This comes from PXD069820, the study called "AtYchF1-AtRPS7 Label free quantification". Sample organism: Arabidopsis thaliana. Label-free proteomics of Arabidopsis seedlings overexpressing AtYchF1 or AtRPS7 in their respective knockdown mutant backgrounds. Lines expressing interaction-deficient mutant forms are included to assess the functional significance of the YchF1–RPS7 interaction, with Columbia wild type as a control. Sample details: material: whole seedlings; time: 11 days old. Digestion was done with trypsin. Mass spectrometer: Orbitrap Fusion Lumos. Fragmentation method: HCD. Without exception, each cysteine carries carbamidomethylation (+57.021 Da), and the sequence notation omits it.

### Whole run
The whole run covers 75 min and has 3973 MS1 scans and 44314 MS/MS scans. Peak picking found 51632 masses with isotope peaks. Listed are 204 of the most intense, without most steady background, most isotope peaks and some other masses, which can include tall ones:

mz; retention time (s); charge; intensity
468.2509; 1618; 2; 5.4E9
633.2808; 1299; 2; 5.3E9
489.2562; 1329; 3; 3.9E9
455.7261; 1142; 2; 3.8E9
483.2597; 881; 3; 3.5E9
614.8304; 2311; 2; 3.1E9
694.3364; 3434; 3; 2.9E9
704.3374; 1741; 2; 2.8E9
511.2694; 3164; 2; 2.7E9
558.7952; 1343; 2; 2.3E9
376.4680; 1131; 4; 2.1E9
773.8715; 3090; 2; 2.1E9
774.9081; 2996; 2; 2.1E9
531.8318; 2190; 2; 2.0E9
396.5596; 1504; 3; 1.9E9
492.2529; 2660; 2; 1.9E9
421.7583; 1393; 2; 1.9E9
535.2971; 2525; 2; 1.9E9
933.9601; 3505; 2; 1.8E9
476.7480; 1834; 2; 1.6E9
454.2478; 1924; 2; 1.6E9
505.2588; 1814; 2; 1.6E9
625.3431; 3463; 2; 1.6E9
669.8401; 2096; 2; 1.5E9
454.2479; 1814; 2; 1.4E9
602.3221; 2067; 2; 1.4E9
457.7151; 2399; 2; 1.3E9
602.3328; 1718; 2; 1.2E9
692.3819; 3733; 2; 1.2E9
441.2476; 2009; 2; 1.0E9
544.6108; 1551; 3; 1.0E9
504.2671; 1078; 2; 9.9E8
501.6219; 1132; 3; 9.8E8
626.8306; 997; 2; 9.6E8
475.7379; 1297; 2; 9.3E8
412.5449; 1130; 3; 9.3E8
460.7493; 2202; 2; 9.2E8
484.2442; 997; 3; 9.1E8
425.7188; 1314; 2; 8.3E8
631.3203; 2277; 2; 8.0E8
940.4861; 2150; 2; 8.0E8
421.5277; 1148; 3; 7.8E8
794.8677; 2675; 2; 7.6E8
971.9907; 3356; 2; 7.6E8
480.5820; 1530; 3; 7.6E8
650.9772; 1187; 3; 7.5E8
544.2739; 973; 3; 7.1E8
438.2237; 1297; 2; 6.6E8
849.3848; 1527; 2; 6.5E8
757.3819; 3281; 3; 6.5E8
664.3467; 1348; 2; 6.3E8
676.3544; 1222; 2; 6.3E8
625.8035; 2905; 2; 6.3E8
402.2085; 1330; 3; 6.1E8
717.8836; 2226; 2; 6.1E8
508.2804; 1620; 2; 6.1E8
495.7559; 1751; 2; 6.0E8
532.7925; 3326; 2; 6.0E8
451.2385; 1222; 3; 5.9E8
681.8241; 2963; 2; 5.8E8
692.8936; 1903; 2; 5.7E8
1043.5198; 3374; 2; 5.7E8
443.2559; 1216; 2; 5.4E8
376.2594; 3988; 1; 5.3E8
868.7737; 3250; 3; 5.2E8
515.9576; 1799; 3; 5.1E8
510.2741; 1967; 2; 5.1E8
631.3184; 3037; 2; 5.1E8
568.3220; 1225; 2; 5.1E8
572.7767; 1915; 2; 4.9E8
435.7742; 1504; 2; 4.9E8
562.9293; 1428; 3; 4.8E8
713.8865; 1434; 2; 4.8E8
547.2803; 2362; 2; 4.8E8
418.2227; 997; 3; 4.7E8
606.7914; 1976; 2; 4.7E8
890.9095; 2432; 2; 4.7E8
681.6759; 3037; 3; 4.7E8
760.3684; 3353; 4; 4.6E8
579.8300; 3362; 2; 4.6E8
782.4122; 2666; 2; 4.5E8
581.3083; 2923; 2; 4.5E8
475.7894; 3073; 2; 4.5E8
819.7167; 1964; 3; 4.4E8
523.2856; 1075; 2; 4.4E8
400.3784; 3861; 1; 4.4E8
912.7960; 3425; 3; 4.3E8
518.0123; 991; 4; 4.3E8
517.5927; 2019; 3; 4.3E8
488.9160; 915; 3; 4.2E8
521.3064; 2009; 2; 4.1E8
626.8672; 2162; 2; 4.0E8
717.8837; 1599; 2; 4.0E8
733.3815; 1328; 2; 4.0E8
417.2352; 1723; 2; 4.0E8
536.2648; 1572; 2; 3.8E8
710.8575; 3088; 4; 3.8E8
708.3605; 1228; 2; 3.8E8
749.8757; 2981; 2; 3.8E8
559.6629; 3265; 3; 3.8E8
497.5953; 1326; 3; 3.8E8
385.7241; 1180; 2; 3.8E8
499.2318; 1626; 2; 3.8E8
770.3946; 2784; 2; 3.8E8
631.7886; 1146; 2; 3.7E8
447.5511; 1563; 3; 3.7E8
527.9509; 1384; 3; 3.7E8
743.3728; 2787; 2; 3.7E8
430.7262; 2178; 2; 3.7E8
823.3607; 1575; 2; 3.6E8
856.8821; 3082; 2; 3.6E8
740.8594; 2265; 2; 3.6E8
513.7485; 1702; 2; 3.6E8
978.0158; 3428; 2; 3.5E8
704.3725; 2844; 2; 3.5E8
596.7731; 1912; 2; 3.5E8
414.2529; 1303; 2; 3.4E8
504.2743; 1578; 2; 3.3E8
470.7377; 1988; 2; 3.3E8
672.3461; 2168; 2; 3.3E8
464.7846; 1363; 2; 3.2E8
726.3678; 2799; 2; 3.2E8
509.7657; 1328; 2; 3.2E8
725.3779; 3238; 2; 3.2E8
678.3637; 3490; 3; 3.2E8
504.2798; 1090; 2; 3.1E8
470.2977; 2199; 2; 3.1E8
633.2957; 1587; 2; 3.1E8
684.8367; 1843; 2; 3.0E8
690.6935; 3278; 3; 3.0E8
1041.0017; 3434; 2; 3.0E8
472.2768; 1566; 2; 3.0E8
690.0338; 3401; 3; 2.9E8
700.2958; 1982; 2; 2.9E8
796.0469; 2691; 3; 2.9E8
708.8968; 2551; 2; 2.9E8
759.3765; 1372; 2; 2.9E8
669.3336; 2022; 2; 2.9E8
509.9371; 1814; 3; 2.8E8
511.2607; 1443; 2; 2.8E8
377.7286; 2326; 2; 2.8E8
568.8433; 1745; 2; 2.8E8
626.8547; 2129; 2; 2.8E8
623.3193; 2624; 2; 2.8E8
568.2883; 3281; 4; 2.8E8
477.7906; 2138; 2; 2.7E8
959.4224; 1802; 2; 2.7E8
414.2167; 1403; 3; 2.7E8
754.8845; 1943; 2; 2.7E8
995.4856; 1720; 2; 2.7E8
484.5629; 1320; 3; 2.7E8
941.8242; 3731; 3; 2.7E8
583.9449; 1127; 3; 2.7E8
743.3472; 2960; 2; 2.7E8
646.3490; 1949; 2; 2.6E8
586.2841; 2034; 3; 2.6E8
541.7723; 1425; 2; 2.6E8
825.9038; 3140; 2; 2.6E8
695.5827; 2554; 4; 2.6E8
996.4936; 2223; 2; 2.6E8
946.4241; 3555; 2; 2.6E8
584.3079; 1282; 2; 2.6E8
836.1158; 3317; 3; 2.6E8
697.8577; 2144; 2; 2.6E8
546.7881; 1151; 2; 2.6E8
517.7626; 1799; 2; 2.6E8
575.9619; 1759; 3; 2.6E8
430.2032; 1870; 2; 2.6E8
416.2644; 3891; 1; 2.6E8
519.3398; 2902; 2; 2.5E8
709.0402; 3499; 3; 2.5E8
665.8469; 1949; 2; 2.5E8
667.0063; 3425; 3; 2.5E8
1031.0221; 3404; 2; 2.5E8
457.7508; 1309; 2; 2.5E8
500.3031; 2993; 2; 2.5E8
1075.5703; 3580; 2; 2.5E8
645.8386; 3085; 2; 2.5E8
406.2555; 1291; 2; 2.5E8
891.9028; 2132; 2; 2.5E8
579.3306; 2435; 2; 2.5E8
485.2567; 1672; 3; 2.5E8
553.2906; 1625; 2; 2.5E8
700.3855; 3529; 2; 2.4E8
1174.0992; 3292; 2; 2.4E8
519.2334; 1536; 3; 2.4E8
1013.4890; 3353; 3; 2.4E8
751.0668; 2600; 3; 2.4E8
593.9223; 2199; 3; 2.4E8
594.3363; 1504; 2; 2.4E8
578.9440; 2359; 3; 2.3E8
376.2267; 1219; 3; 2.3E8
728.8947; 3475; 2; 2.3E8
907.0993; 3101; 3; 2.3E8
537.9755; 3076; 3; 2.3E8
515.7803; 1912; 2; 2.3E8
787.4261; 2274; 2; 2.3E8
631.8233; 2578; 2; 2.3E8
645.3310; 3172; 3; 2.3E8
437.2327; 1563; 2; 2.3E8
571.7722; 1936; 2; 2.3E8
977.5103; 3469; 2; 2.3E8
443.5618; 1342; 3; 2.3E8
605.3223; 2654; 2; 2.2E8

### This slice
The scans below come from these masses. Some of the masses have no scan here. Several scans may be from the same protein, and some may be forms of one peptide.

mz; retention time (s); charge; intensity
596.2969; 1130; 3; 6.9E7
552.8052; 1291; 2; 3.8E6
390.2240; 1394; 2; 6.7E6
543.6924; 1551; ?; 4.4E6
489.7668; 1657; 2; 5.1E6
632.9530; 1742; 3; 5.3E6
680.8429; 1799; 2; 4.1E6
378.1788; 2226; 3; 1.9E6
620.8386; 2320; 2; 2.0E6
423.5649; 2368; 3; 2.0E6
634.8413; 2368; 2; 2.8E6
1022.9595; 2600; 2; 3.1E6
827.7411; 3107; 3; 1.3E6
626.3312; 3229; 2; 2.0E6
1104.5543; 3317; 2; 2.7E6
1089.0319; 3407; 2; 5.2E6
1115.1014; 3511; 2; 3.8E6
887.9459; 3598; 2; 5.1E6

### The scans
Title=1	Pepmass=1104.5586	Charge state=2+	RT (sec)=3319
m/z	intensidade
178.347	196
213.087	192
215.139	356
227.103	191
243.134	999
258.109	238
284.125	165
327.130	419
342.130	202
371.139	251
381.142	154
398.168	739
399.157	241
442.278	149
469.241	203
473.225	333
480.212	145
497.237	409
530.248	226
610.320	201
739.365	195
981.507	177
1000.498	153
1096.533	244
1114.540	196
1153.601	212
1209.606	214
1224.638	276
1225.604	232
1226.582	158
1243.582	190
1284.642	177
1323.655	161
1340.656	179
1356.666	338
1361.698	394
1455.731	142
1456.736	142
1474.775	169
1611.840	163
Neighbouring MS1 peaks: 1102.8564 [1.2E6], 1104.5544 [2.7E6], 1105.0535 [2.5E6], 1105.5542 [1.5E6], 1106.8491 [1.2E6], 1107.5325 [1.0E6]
Peak identities:
473.23,y4
530.25,y5
1000.50,y9
1114.54,y10
1243.58,y11
1356.67,y12
1455.73,y13
243.13,b2
739.37,y7-H2O
1096.53,y10-H2O
215.14,a2
284.13,int GPE
327.13,int PDN
342.13,int PED
398.17,int PDNA
497.24,int PDNAV
610.32,int PDNAVL
1456.74,y13 13C
Peptide call: LEIPDNAVLENKDINGPEDL (very likely)
From: UTP--glucose-1-phosphate uridylyltransferase 1 (UGP1, P57751)
Probably co-isolated: EMQEVEGQTDEVVLDHLHATAFQYTPLGR (3+), giving y4 442.28, y10 1153.60, y11 1224.64, y12 1361.70, y13 1474.78, y14 1611.84

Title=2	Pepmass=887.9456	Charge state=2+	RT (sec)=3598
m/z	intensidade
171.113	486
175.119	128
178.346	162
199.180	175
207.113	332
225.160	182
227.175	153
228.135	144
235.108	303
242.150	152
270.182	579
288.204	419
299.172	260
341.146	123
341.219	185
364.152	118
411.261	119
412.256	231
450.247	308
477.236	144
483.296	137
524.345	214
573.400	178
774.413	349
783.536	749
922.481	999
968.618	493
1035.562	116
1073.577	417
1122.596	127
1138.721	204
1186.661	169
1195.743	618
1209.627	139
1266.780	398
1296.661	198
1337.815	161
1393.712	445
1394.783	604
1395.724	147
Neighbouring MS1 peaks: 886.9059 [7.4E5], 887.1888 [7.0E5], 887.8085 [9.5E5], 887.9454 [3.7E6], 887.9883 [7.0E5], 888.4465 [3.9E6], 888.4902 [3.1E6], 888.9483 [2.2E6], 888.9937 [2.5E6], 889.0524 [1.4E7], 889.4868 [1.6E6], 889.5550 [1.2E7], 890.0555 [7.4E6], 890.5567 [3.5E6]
Peak identities:
175.12,y1
450.25,y4
922.48,y8
1035.56,y9
1122.60,y10
1209.63,y11
1296.66,y12
1393.71,y13
235.11,b2
207.11,a2
Peptide call: AYFPSSSLPFIDFAGR (near certain)
From: Phosphorylase superfamily protein (At4g28940, F4JM51)

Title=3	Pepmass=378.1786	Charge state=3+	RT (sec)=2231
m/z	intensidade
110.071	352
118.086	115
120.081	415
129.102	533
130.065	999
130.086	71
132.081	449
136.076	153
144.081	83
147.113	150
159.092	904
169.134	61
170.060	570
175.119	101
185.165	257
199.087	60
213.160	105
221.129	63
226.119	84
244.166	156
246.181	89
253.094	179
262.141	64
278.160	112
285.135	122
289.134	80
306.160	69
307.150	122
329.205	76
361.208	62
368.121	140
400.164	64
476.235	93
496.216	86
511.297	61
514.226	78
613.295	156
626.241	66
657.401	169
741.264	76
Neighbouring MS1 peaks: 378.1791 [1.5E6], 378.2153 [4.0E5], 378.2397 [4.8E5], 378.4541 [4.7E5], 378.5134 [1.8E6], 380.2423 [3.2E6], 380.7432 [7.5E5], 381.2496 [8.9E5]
Peak identities:
118.09,y1
246.18,y2
361.21,y3
476.24,y4
613.30,y5
307.15,y5^2
368.12,int HDD
400.16,int FHD
496.22,int HDDK
110.07,imm H
120.08,imm F
159.09,imm W
Peptide call: WWFHDDKV (near certain)
From: Ubiquitin-conjugating enzyme 15 (UBC15, P42743) (or a close relative)

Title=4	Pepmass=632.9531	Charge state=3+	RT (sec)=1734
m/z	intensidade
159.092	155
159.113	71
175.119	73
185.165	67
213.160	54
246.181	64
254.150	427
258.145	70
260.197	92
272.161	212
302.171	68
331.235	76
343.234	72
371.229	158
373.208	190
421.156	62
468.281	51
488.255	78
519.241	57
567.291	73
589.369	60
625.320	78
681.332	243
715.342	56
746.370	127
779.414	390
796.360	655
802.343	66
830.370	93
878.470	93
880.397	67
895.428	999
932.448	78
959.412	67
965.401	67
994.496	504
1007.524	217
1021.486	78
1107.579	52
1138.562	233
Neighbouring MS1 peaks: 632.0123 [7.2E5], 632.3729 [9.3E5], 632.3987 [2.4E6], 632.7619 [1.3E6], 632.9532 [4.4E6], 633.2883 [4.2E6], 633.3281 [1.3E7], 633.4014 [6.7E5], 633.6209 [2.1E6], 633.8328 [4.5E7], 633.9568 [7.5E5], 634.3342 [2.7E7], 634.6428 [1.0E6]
Peak identities:
519.24,y4
746.37,y6
932.45,y7
802.34,b7
965.40,b8
258.15,y2-NH3
159.11,a2
159.09,imm W
Peptide call: SVKPDDCYWNIEDQK (very likely)
From: Protein BOBBER 1 (BOB1, Q9LV09)
Probably co-isolated: GTIVVDNSSAFR (2+), giving y1 175.12, b3 272.16, b4 371.23, y5 567.29, y6 681.33, y7 796.36, y8 895.43, y9 994.50, y10 1107.58

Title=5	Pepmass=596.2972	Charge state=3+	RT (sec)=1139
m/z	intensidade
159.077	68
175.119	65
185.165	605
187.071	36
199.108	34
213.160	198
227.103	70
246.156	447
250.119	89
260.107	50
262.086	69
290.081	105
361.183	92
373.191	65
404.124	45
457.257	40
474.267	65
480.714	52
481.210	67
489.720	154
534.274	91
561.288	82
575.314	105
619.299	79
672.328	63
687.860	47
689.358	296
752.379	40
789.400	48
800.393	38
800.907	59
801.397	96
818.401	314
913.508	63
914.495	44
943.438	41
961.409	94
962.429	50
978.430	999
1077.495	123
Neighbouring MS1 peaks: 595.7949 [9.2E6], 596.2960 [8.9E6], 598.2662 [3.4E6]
Peak identities:
561.29,y5
789.40,y7
687.86,y12^2
752.38,y13^2
800.91,y14^2
534.27,y14^3
187.07,b2
159.08,a2
Peptide call: GEPEIDTQKVEPETSK (very likely)
From: Protein BOBBER 1 (BOB1, Q9LV09) (or a close relative)
Probably co-isolated: IVCENTLDAR (2+), giving y1 175.12, b2 213.16, y2 246.16, y3 361.18, b3 373.19, y4 474.27, y5 575.31, y6 689.36, y7 818.40, y8 978.43, y9 1077.50

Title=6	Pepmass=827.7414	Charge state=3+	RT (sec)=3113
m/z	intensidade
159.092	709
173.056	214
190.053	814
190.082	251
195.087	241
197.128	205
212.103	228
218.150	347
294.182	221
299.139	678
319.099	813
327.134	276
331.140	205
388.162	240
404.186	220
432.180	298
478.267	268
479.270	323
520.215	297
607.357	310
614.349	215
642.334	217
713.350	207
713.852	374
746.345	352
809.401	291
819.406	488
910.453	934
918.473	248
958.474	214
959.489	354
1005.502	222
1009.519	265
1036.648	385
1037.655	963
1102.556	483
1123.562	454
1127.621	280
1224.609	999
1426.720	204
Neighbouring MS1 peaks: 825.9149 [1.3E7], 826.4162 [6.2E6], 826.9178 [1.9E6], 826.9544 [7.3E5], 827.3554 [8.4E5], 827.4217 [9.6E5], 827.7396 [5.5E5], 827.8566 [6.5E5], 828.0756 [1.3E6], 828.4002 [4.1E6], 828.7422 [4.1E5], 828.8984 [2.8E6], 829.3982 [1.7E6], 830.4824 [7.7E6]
Peak identities:
294.18,y2
819.41,y6
918.47,y7
1005.50,y8
1102.56,y9
195.09,b2
607.36,b6
Peptide call: GHLSLVNTNVDDNPSVTFNYFK (very likely)
From: Protein HOTHEAD (HTH, Q9S746)

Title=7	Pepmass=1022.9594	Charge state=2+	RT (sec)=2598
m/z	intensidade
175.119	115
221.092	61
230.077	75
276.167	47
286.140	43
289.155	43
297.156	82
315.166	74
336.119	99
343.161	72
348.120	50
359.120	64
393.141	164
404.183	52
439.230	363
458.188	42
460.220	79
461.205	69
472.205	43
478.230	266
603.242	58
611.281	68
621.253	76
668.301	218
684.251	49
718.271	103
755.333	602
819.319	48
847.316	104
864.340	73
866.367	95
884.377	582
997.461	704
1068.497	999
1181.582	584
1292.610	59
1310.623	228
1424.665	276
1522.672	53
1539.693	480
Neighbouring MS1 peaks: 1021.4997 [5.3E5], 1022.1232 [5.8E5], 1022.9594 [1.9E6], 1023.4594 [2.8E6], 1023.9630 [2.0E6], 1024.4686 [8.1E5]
Peak identities:
175.12,y1
276.17,y2
439.23,y3
611.28,y5
668.30,y6
755.33,y7
884.38,y8
997.46,y9
1068.50,y10
1181.58,y11
1310.62,y12
1424.67,y13
1539.69,y14
221.09,b2
336.12,b3
393.14,b4
621.25,b6
864.34,b8
866.37,y8-H2O
1292.61,y12-H2O
1522.67,y14-NH3
603.24,b6-H2O
718.27,b7-NH3
847.32,b8-NH3
230.08,int DN
286.14,int DGI
343.16,int IDN
359.12,int DNE
472.21,int IDNE
Peptide call: YGDGIDNELALESGGDYTR (near certain)
From: Phosphorylase superfamily protein (At4g28940, F4JM51)

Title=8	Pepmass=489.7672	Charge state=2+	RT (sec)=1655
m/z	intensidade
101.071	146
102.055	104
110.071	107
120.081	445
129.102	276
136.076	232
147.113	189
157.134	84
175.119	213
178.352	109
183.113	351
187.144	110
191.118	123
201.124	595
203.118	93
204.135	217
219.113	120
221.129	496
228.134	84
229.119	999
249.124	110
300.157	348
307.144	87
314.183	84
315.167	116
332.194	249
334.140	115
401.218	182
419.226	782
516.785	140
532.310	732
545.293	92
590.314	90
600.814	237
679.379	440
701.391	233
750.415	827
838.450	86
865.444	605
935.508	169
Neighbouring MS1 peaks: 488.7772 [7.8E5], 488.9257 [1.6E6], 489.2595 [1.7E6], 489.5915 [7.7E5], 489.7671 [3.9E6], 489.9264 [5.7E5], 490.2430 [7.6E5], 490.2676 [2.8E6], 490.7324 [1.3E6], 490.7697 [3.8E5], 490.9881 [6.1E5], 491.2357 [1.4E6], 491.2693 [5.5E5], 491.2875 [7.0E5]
Peak identities:
147.11,y1
204.14,y2
332.19,y3
419.23,y4
532.31,y5
679.38,y6
750.42,y7
865.44,y8
229.12,b2
300.16,b3
129.10,y1-H2O
314.18,y3-H2O
315.17,y3-NH3
401.22,y4-H2O
201.12,a2
191.12,int AF-CO
219.11,int AF
334.14,int DAF
101.07,imm Q
120.08,imm F
Peptide call: LDAFLSQGK (near certain)
From: UTP--glucose-1-phosphate uridylyltransferase 1 (UGP1, P57751)

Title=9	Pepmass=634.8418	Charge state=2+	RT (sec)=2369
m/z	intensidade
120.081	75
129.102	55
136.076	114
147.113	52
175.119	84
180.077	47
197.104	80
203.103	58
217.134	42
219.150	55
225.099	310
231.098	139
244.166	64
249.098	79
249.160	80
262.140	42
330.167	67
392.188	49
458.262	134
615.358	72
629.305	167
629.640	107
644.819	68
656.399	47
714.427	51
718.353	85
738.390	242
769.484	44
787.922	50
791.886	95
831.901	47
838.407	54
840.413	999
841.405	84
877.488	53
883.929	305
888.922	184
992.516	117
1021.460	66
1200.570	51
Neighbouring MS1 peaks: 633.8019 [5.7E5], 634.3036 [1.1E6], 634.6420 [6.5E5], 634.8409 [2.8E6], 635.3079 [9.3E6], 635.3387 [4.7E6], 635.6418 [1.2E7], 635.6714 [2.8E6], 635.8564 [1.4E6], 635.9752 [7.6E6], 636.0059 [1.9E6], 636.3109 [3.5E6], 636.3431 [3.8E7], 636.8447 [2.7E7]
Peak identities:
147.11,y1
262.14,y2
458.26,y4
129.10,y1-H2O
249.10,b2-NH3
120.08,imm F
Peptide call: QHVFWIPVDK (likely) / LYDYVLNNVR (long shot)
Another sequence also explains some of the peaks.
From: Phosphorylase superfamily protein (At4g28940, F4JM51), if the peptide is right

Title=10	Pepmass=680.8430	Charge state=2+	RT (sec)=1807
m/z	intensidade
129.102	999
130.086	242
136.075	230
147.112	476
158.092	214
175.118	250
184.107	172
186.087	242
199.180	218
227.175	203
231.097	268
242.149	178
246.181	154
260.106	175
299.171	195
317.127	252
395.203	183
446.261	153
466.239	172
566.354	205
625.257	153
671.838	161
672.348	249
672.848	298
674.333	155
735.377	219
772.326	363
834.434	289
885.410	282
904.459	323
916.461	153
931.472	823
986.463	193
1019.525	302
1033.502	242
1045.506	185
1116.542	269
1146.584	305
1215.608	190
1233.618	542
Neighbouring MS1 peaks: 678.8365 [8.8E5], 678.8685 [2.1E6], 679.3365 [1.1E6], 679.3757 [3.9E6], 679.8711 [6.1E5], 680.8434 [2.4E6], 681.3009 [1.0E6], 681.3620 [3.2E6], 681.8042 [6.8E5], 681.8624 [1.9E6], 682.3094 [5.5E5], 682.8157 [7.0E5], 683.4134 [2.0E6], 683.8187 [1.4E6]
Peak identities:
147.11,y1
931.47,y8
466.24,y8^2
260.11,b2
317.13,b3
129.10,y1-H2O
130.09,y1-NH3
671.84,prec-H2O^2
Peptide call: QMGLPTSEELQK (very likely)
From: Protein BOBBER 1 (BOB1, Q9LV09)
Probably co-isolated: SSNSTLFDDYGR (2+), giving y1 175.12, y3 395.20, y5 625.26, y6 772.33, y7 885.41

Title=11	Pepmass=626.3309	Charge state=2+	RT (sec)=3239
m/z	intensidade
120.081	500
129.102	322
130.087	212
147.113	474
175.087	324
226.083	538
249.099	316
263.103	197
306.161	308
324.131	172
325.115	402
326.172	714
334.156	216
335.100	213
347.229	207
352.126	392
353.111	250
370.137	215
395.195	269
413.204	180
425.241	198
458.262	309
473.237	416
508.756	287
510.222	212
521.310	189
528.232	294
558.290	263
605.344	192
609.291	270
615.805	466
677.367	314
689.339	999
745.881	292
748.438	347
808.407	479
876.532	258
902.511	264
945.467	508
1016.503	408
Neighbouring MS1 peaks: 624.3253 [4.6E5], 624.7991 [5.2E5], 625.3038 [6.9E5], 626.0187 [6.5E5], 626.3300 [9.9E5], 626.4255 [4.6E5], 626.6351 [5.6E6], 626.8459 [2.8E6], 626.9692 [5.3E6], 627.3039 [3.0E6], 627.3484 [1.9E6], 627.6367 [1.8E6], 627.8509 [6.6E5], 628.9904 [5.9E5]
Peak identities:
147.11,y1
458.26,y4
249.10,b2
129.10,y1-H2O
130.09,y1-NH3
120.08,imm F
Peptide call: [-17.0265]-QHVFWIPVDK (very likely)
From: Phosphorylase superfamily protein (At4g28940, F4JM51)
Probably co-isolated: ENGSLFDVAHMCGLSLK (3+), giving y3 347.23, y6 677.37, y7 808.41, y8 945.47, y9 1016.50

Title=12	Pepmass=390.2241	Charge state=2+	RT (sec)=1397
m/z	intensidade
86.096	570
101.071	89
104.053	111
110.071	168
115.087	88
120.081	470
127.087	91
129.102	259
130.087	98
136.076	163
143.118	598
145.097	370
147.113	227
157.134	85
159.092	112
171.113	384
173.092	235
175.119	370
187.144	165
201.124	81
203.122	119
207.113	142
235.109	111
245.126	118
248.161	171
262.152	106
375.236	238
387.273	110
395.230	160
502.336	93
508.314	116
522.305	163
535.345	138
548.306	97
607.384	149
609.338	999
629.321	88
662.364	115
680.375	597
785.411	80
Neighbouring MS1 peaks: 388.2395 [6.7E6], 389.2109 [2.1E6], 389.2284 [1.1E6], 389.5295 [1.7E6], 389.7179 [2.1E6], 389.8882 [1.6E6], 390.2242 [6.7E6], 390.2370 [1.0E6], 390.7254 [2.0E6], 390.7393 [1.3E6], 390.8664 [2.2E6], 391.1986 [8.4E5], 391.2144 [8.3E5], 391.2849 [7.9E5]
Peak identities:
175.12,y1
262.15,y2
375.24,y3
522.31,y4
609.34,y5
680.38,y6
171.11,b2
245.13,y2-NH3
662.36,y6-H2O
143.12,a2
201.12,int LS
207.11,int SF-CO
235.11,int SF
86.10,imm L/I
120.08,imm F
Peptide call: VASFLSR (near certain)
From: UTP--glucose-1-phosphate uridylyltransferase 1 (UGP1, P57751)

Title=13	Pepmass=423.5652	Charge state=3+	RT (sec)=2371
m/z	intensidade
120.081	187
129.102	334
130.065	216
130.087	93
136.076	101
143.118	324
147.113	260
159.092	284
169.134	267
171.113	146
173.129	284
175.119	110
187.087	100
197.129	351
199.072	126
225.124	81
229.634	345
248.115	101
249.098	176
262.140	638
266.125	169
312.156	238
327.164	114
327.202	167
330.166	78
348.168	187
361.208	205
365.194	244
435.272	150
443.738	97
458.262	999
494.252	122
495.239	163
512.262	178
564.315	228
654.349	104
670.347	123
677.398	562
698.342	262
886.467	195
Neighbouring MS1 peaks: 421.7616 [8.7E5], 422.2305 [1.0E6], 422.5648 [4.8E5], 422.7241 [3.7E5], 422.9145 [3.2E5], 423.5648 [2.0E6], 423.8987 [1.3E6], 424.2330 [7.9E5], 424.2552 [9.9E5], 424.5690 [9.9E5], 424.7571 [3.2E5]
Relative to scan 11, the neutral mass is about 17.03 Da heavier. Shared peaks include that scan's y1 and y4. Moved by the same mass: that scan's b2 to 266.13.
Peak identities:
147.11,y1
262.14,y2
361.21,y3
458.26,y4
229.63,y4^2
266.13,b2
365.19,b3
512.26,b4
698.34,b5
129.10,y1-H2O
130.09,y1-NH3
248.12,b2-H2O
249.10,b2-NH3
348.17,b3-NH3
494.25,b4-H2O
495.24,b4-NH3
670.35,a5
169.13,int PV-CO
197.13,int PV
312.16,int PVD
120.08,imm F
159.09,imm W
Peptide call: QHVFWIPVDK (near certain)
From: Phosphorylase superfamily protein (At4g28940, F4JM51)

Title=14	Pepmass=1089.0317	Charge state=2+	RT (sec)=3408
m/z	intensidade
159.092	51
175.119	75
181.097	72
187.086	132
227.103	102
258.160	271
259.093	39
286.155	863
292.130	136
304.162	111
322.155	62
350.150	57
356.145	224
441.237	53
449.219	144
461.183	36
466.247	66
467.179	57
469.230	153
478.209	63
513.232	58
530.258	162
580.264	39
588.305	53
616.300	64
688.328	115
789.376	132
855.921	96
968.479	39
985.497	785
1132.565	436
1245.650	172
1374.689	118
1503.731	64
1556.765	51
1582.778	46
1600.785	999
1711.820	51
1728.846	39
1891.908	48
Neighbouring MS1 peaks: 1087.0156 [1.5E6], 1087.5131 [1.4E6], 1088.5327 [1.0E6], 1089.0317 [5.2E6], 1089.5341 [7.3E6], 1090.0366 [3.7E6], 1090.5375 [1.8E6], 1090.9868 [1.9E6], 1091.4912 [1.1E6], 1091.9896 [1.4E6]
Peak identities:
175.12,y1
304.16,y2
530.26,y4
688.33,y6
789.38,y7
985.50,y9
1132.57,y10
1245.65,y11
1374.69,y12
1503.73,y13
1600.79,y14
1728.85,y15
1891.91,y16
286.16,b2
449.22,b3
513.23,y4-NH3
968.48,y9-NH3
1582.78,y14-H2O
1711.82,y15-NH3
855.92,y15-H2O^2
258.16,a2
227.10,int PE
259.09,int EE
292.13,int YQ
322.16,int WY-CO
350.15,int WY
356.15,int PEE
469.23,int PEEI
478.21,int WYQ
616.30,int PEEIF
159.09,imm W
Peptide call: VWYQPEEIFPVTGTPEER (near certain)
From: Phosphorylase superfamily protein (At4g28940, F4JM51)

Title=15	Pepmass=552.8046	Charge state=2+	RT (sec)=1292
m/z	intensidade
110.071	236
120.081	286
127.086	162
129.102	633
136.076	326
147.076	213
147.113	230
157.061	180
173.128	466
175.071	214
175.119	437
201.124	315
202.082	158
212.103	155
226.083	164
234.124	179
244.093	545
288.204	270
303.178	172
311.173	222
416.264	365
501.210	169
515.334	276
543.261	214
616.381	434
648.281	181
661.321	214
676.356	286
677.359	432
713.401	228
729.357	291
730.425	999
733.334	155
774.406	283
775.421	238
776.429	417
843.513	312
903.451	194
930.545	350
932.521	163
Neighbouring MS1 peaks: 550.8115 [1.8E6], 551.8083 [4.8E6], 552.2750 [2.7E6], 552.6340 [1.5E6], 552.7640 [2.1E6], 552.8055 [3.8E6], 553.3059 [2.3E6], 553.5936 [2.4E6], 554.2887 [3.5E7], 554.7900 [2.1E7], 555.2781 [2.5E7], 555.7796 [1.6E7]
Peak identities:
175.12,y1
303.18,y2
416.26,y3
515.33,y4
616.38,y5
730.43,y6
843.51,y7
930.55,y8
175.07,b2
713.40,y6-NH3
157.06,b2-H2O
244.09,b3-H2O
147.08,a2
173.13,int SL-CO
201.12,int SL
Peptide call: SSSLNTVIQR (near certain)
From: F12K11.19 (Q9SHJ1)

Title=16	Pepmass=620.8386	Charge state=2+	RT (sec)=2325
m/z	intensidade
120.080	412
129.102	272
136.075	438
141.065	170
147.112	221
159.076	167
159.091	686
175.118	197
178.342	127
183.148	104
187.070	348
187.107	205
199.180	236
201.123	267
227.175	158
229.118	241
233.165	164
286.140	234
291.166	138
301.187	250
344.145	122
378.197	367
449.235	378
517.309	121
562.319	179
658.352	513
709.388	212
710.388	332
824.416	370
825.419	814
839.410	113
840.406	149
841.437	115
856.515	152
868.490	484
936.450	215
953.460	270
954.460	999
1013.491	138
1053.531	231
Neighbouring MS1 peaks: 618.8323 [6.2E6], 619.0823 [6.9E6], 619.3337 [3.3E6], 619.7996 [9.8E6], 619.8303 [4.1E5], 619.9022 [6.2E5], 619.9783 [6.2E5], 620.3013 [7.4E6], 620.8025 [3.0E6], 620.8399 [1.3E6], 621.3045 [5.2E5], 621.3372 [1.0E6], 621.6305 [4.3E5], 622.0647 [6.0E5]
Peak identities:
147.11,y1
658.35,y6
868.49,y8
187.11,b2
129.10,y1-H2O
159.09,imm W
Peptide call: VSWPLPSNVNK (very likely)
From: F12K11.19 (Q9SHJ1)
Probably co-isolated: ADVEDFLASGSK (2+), giving b2 187.07, b3 286.14, y3 291.17, y4 378.20, y5 449.24, y6 562.32, y7 709.39, y8 824.42, y9 953.46

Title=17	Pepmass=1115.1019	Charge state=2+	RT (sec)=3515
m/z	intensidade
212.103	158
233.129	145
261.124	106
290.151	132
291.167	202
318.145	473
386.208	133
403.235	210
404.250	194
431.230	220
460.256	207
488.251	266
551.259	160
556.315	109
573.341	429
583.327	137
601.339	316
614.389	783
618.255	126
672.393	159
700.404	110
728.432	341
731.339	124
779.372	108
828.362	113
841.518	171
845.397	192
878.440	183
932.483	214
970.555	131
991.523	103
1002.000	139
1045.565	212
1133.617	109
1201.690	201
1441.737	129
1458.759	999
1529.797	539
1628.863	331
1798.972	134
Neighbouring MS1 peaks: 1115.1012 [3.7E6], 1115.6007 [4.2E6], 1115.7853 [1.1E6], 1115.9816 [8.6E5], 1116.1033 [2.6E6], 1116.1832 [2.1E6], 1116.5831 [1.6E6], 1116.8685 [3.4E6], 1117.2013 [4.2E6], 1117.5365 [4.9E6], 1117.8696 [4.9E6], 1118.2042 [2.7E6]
Peak identities:
291.17,y3
404.25,y4
614.39,y6
728.43,y7
841.52,y8
970.56,y9
1133.62,y10
1458.76,y13
1529.80,y14
1628.86,y15
1798.97,y17
318.15,b3
431.23,b4
488.25,b5
601.34,b6
700.40,b7
1441.74,y13-NH3
583.33,b6-H2O
290.15,a3
403.24,a4
460.26,a5
573.34,a6
212.10,int PN
233.13,int PY-CO
261.12,int PY
618.26,int PNNYE
731.34,int PNNYEL
Peptide call: GPYLGIVAPNNYELNPLLGSK (near certain)
From: Phosphorylase superfamily protein (At4g28940, F4JM51)

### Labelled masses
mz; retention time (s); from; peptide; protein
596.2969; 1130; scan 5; GEPEIDTQKVEPETSK; BOB1 (or a close relative)
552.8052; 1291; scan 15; SSSLNTVIQR; F12K11.19 (Q9SHJ1)
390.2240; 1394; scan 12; VASFLSR; UGP1
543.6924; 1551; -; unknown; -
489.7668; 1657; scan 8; LDAFLSQGK; UGP1
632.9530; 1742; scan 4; SVKPDDCYWNIEDQK; BOB1
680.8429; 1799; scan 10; QMGLPTSEELQK; BOB1
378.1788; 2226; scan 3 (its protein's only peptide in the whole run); WWFHDDKV; UBC15 (or a close relative) (rests on one peptide)
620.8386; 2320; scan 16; VSWPLPSNVNK; F12K11.19 (Q9SHJ1)
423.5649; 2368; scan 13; QHVFWIPVDK; Phosphorylase superfamily protein (F4JM51)
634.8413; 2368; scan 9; QHVFWIPVDK (uncertain); Phosphorylase superfamily protein (F4JM51), if the peptide is right
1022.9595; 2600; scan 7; YGDGIDNELALESGGDYTR; Phosphorylase superfamily protein (F4JM51)
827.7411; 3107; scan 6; GHLSLVNTNVDDNPSVTFNYFK; HTH
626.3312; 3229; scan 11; [-17.0265]-QHVFWIPVDK; Phosphorylase superfamily protein (F4JM51)
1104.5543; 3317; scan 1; LEIPDNAVLENKDINGPEDL; UGP1
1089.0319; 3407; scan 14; VWYQPEEIFPVTGTPEER; Phosphorylase superfamily protein (F4JM51)
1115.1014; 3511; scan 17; GPYLGIVAPNNYELNPLLGSK; Phosphorylase superfamily protein (F4JM51)
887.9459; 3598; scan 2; AYFPSSSLPFIDFAGR; Phosphorylase superfamily protein (F4JM51)

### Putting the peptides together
- Scans 1, 8 and 12: 3 peptides of UTP--glucose-1-phosphate uridylyltransferase 1 (UGP1, P57751). These scans cover residues 206-214, 404-410 and 451-470 of its 470 residues.
- Scans 2, 7, 11, 13, 14 and 17: 5 peptides of Phosphorylase superfamily protein (At4g28940, F4JM51). These scans cover residues 41-77, 152-170 and 191-218 of its 348 residues. Scan 9 may belong here too.
- Scans 4, 5 and 10: 3 peptides of Protein BOBBER 1 (BOB1, Q9LV09). These scans cover residues 198-212, 233-248 and 271-282 of its 304 residues. 1 of the peptides could also come from a close relative.
- Scans 15 and 16: 2 peptides of F12K11.19 (Q9SHJ1). These scans cover residues 64-73 and 282-292 of its 300 residues.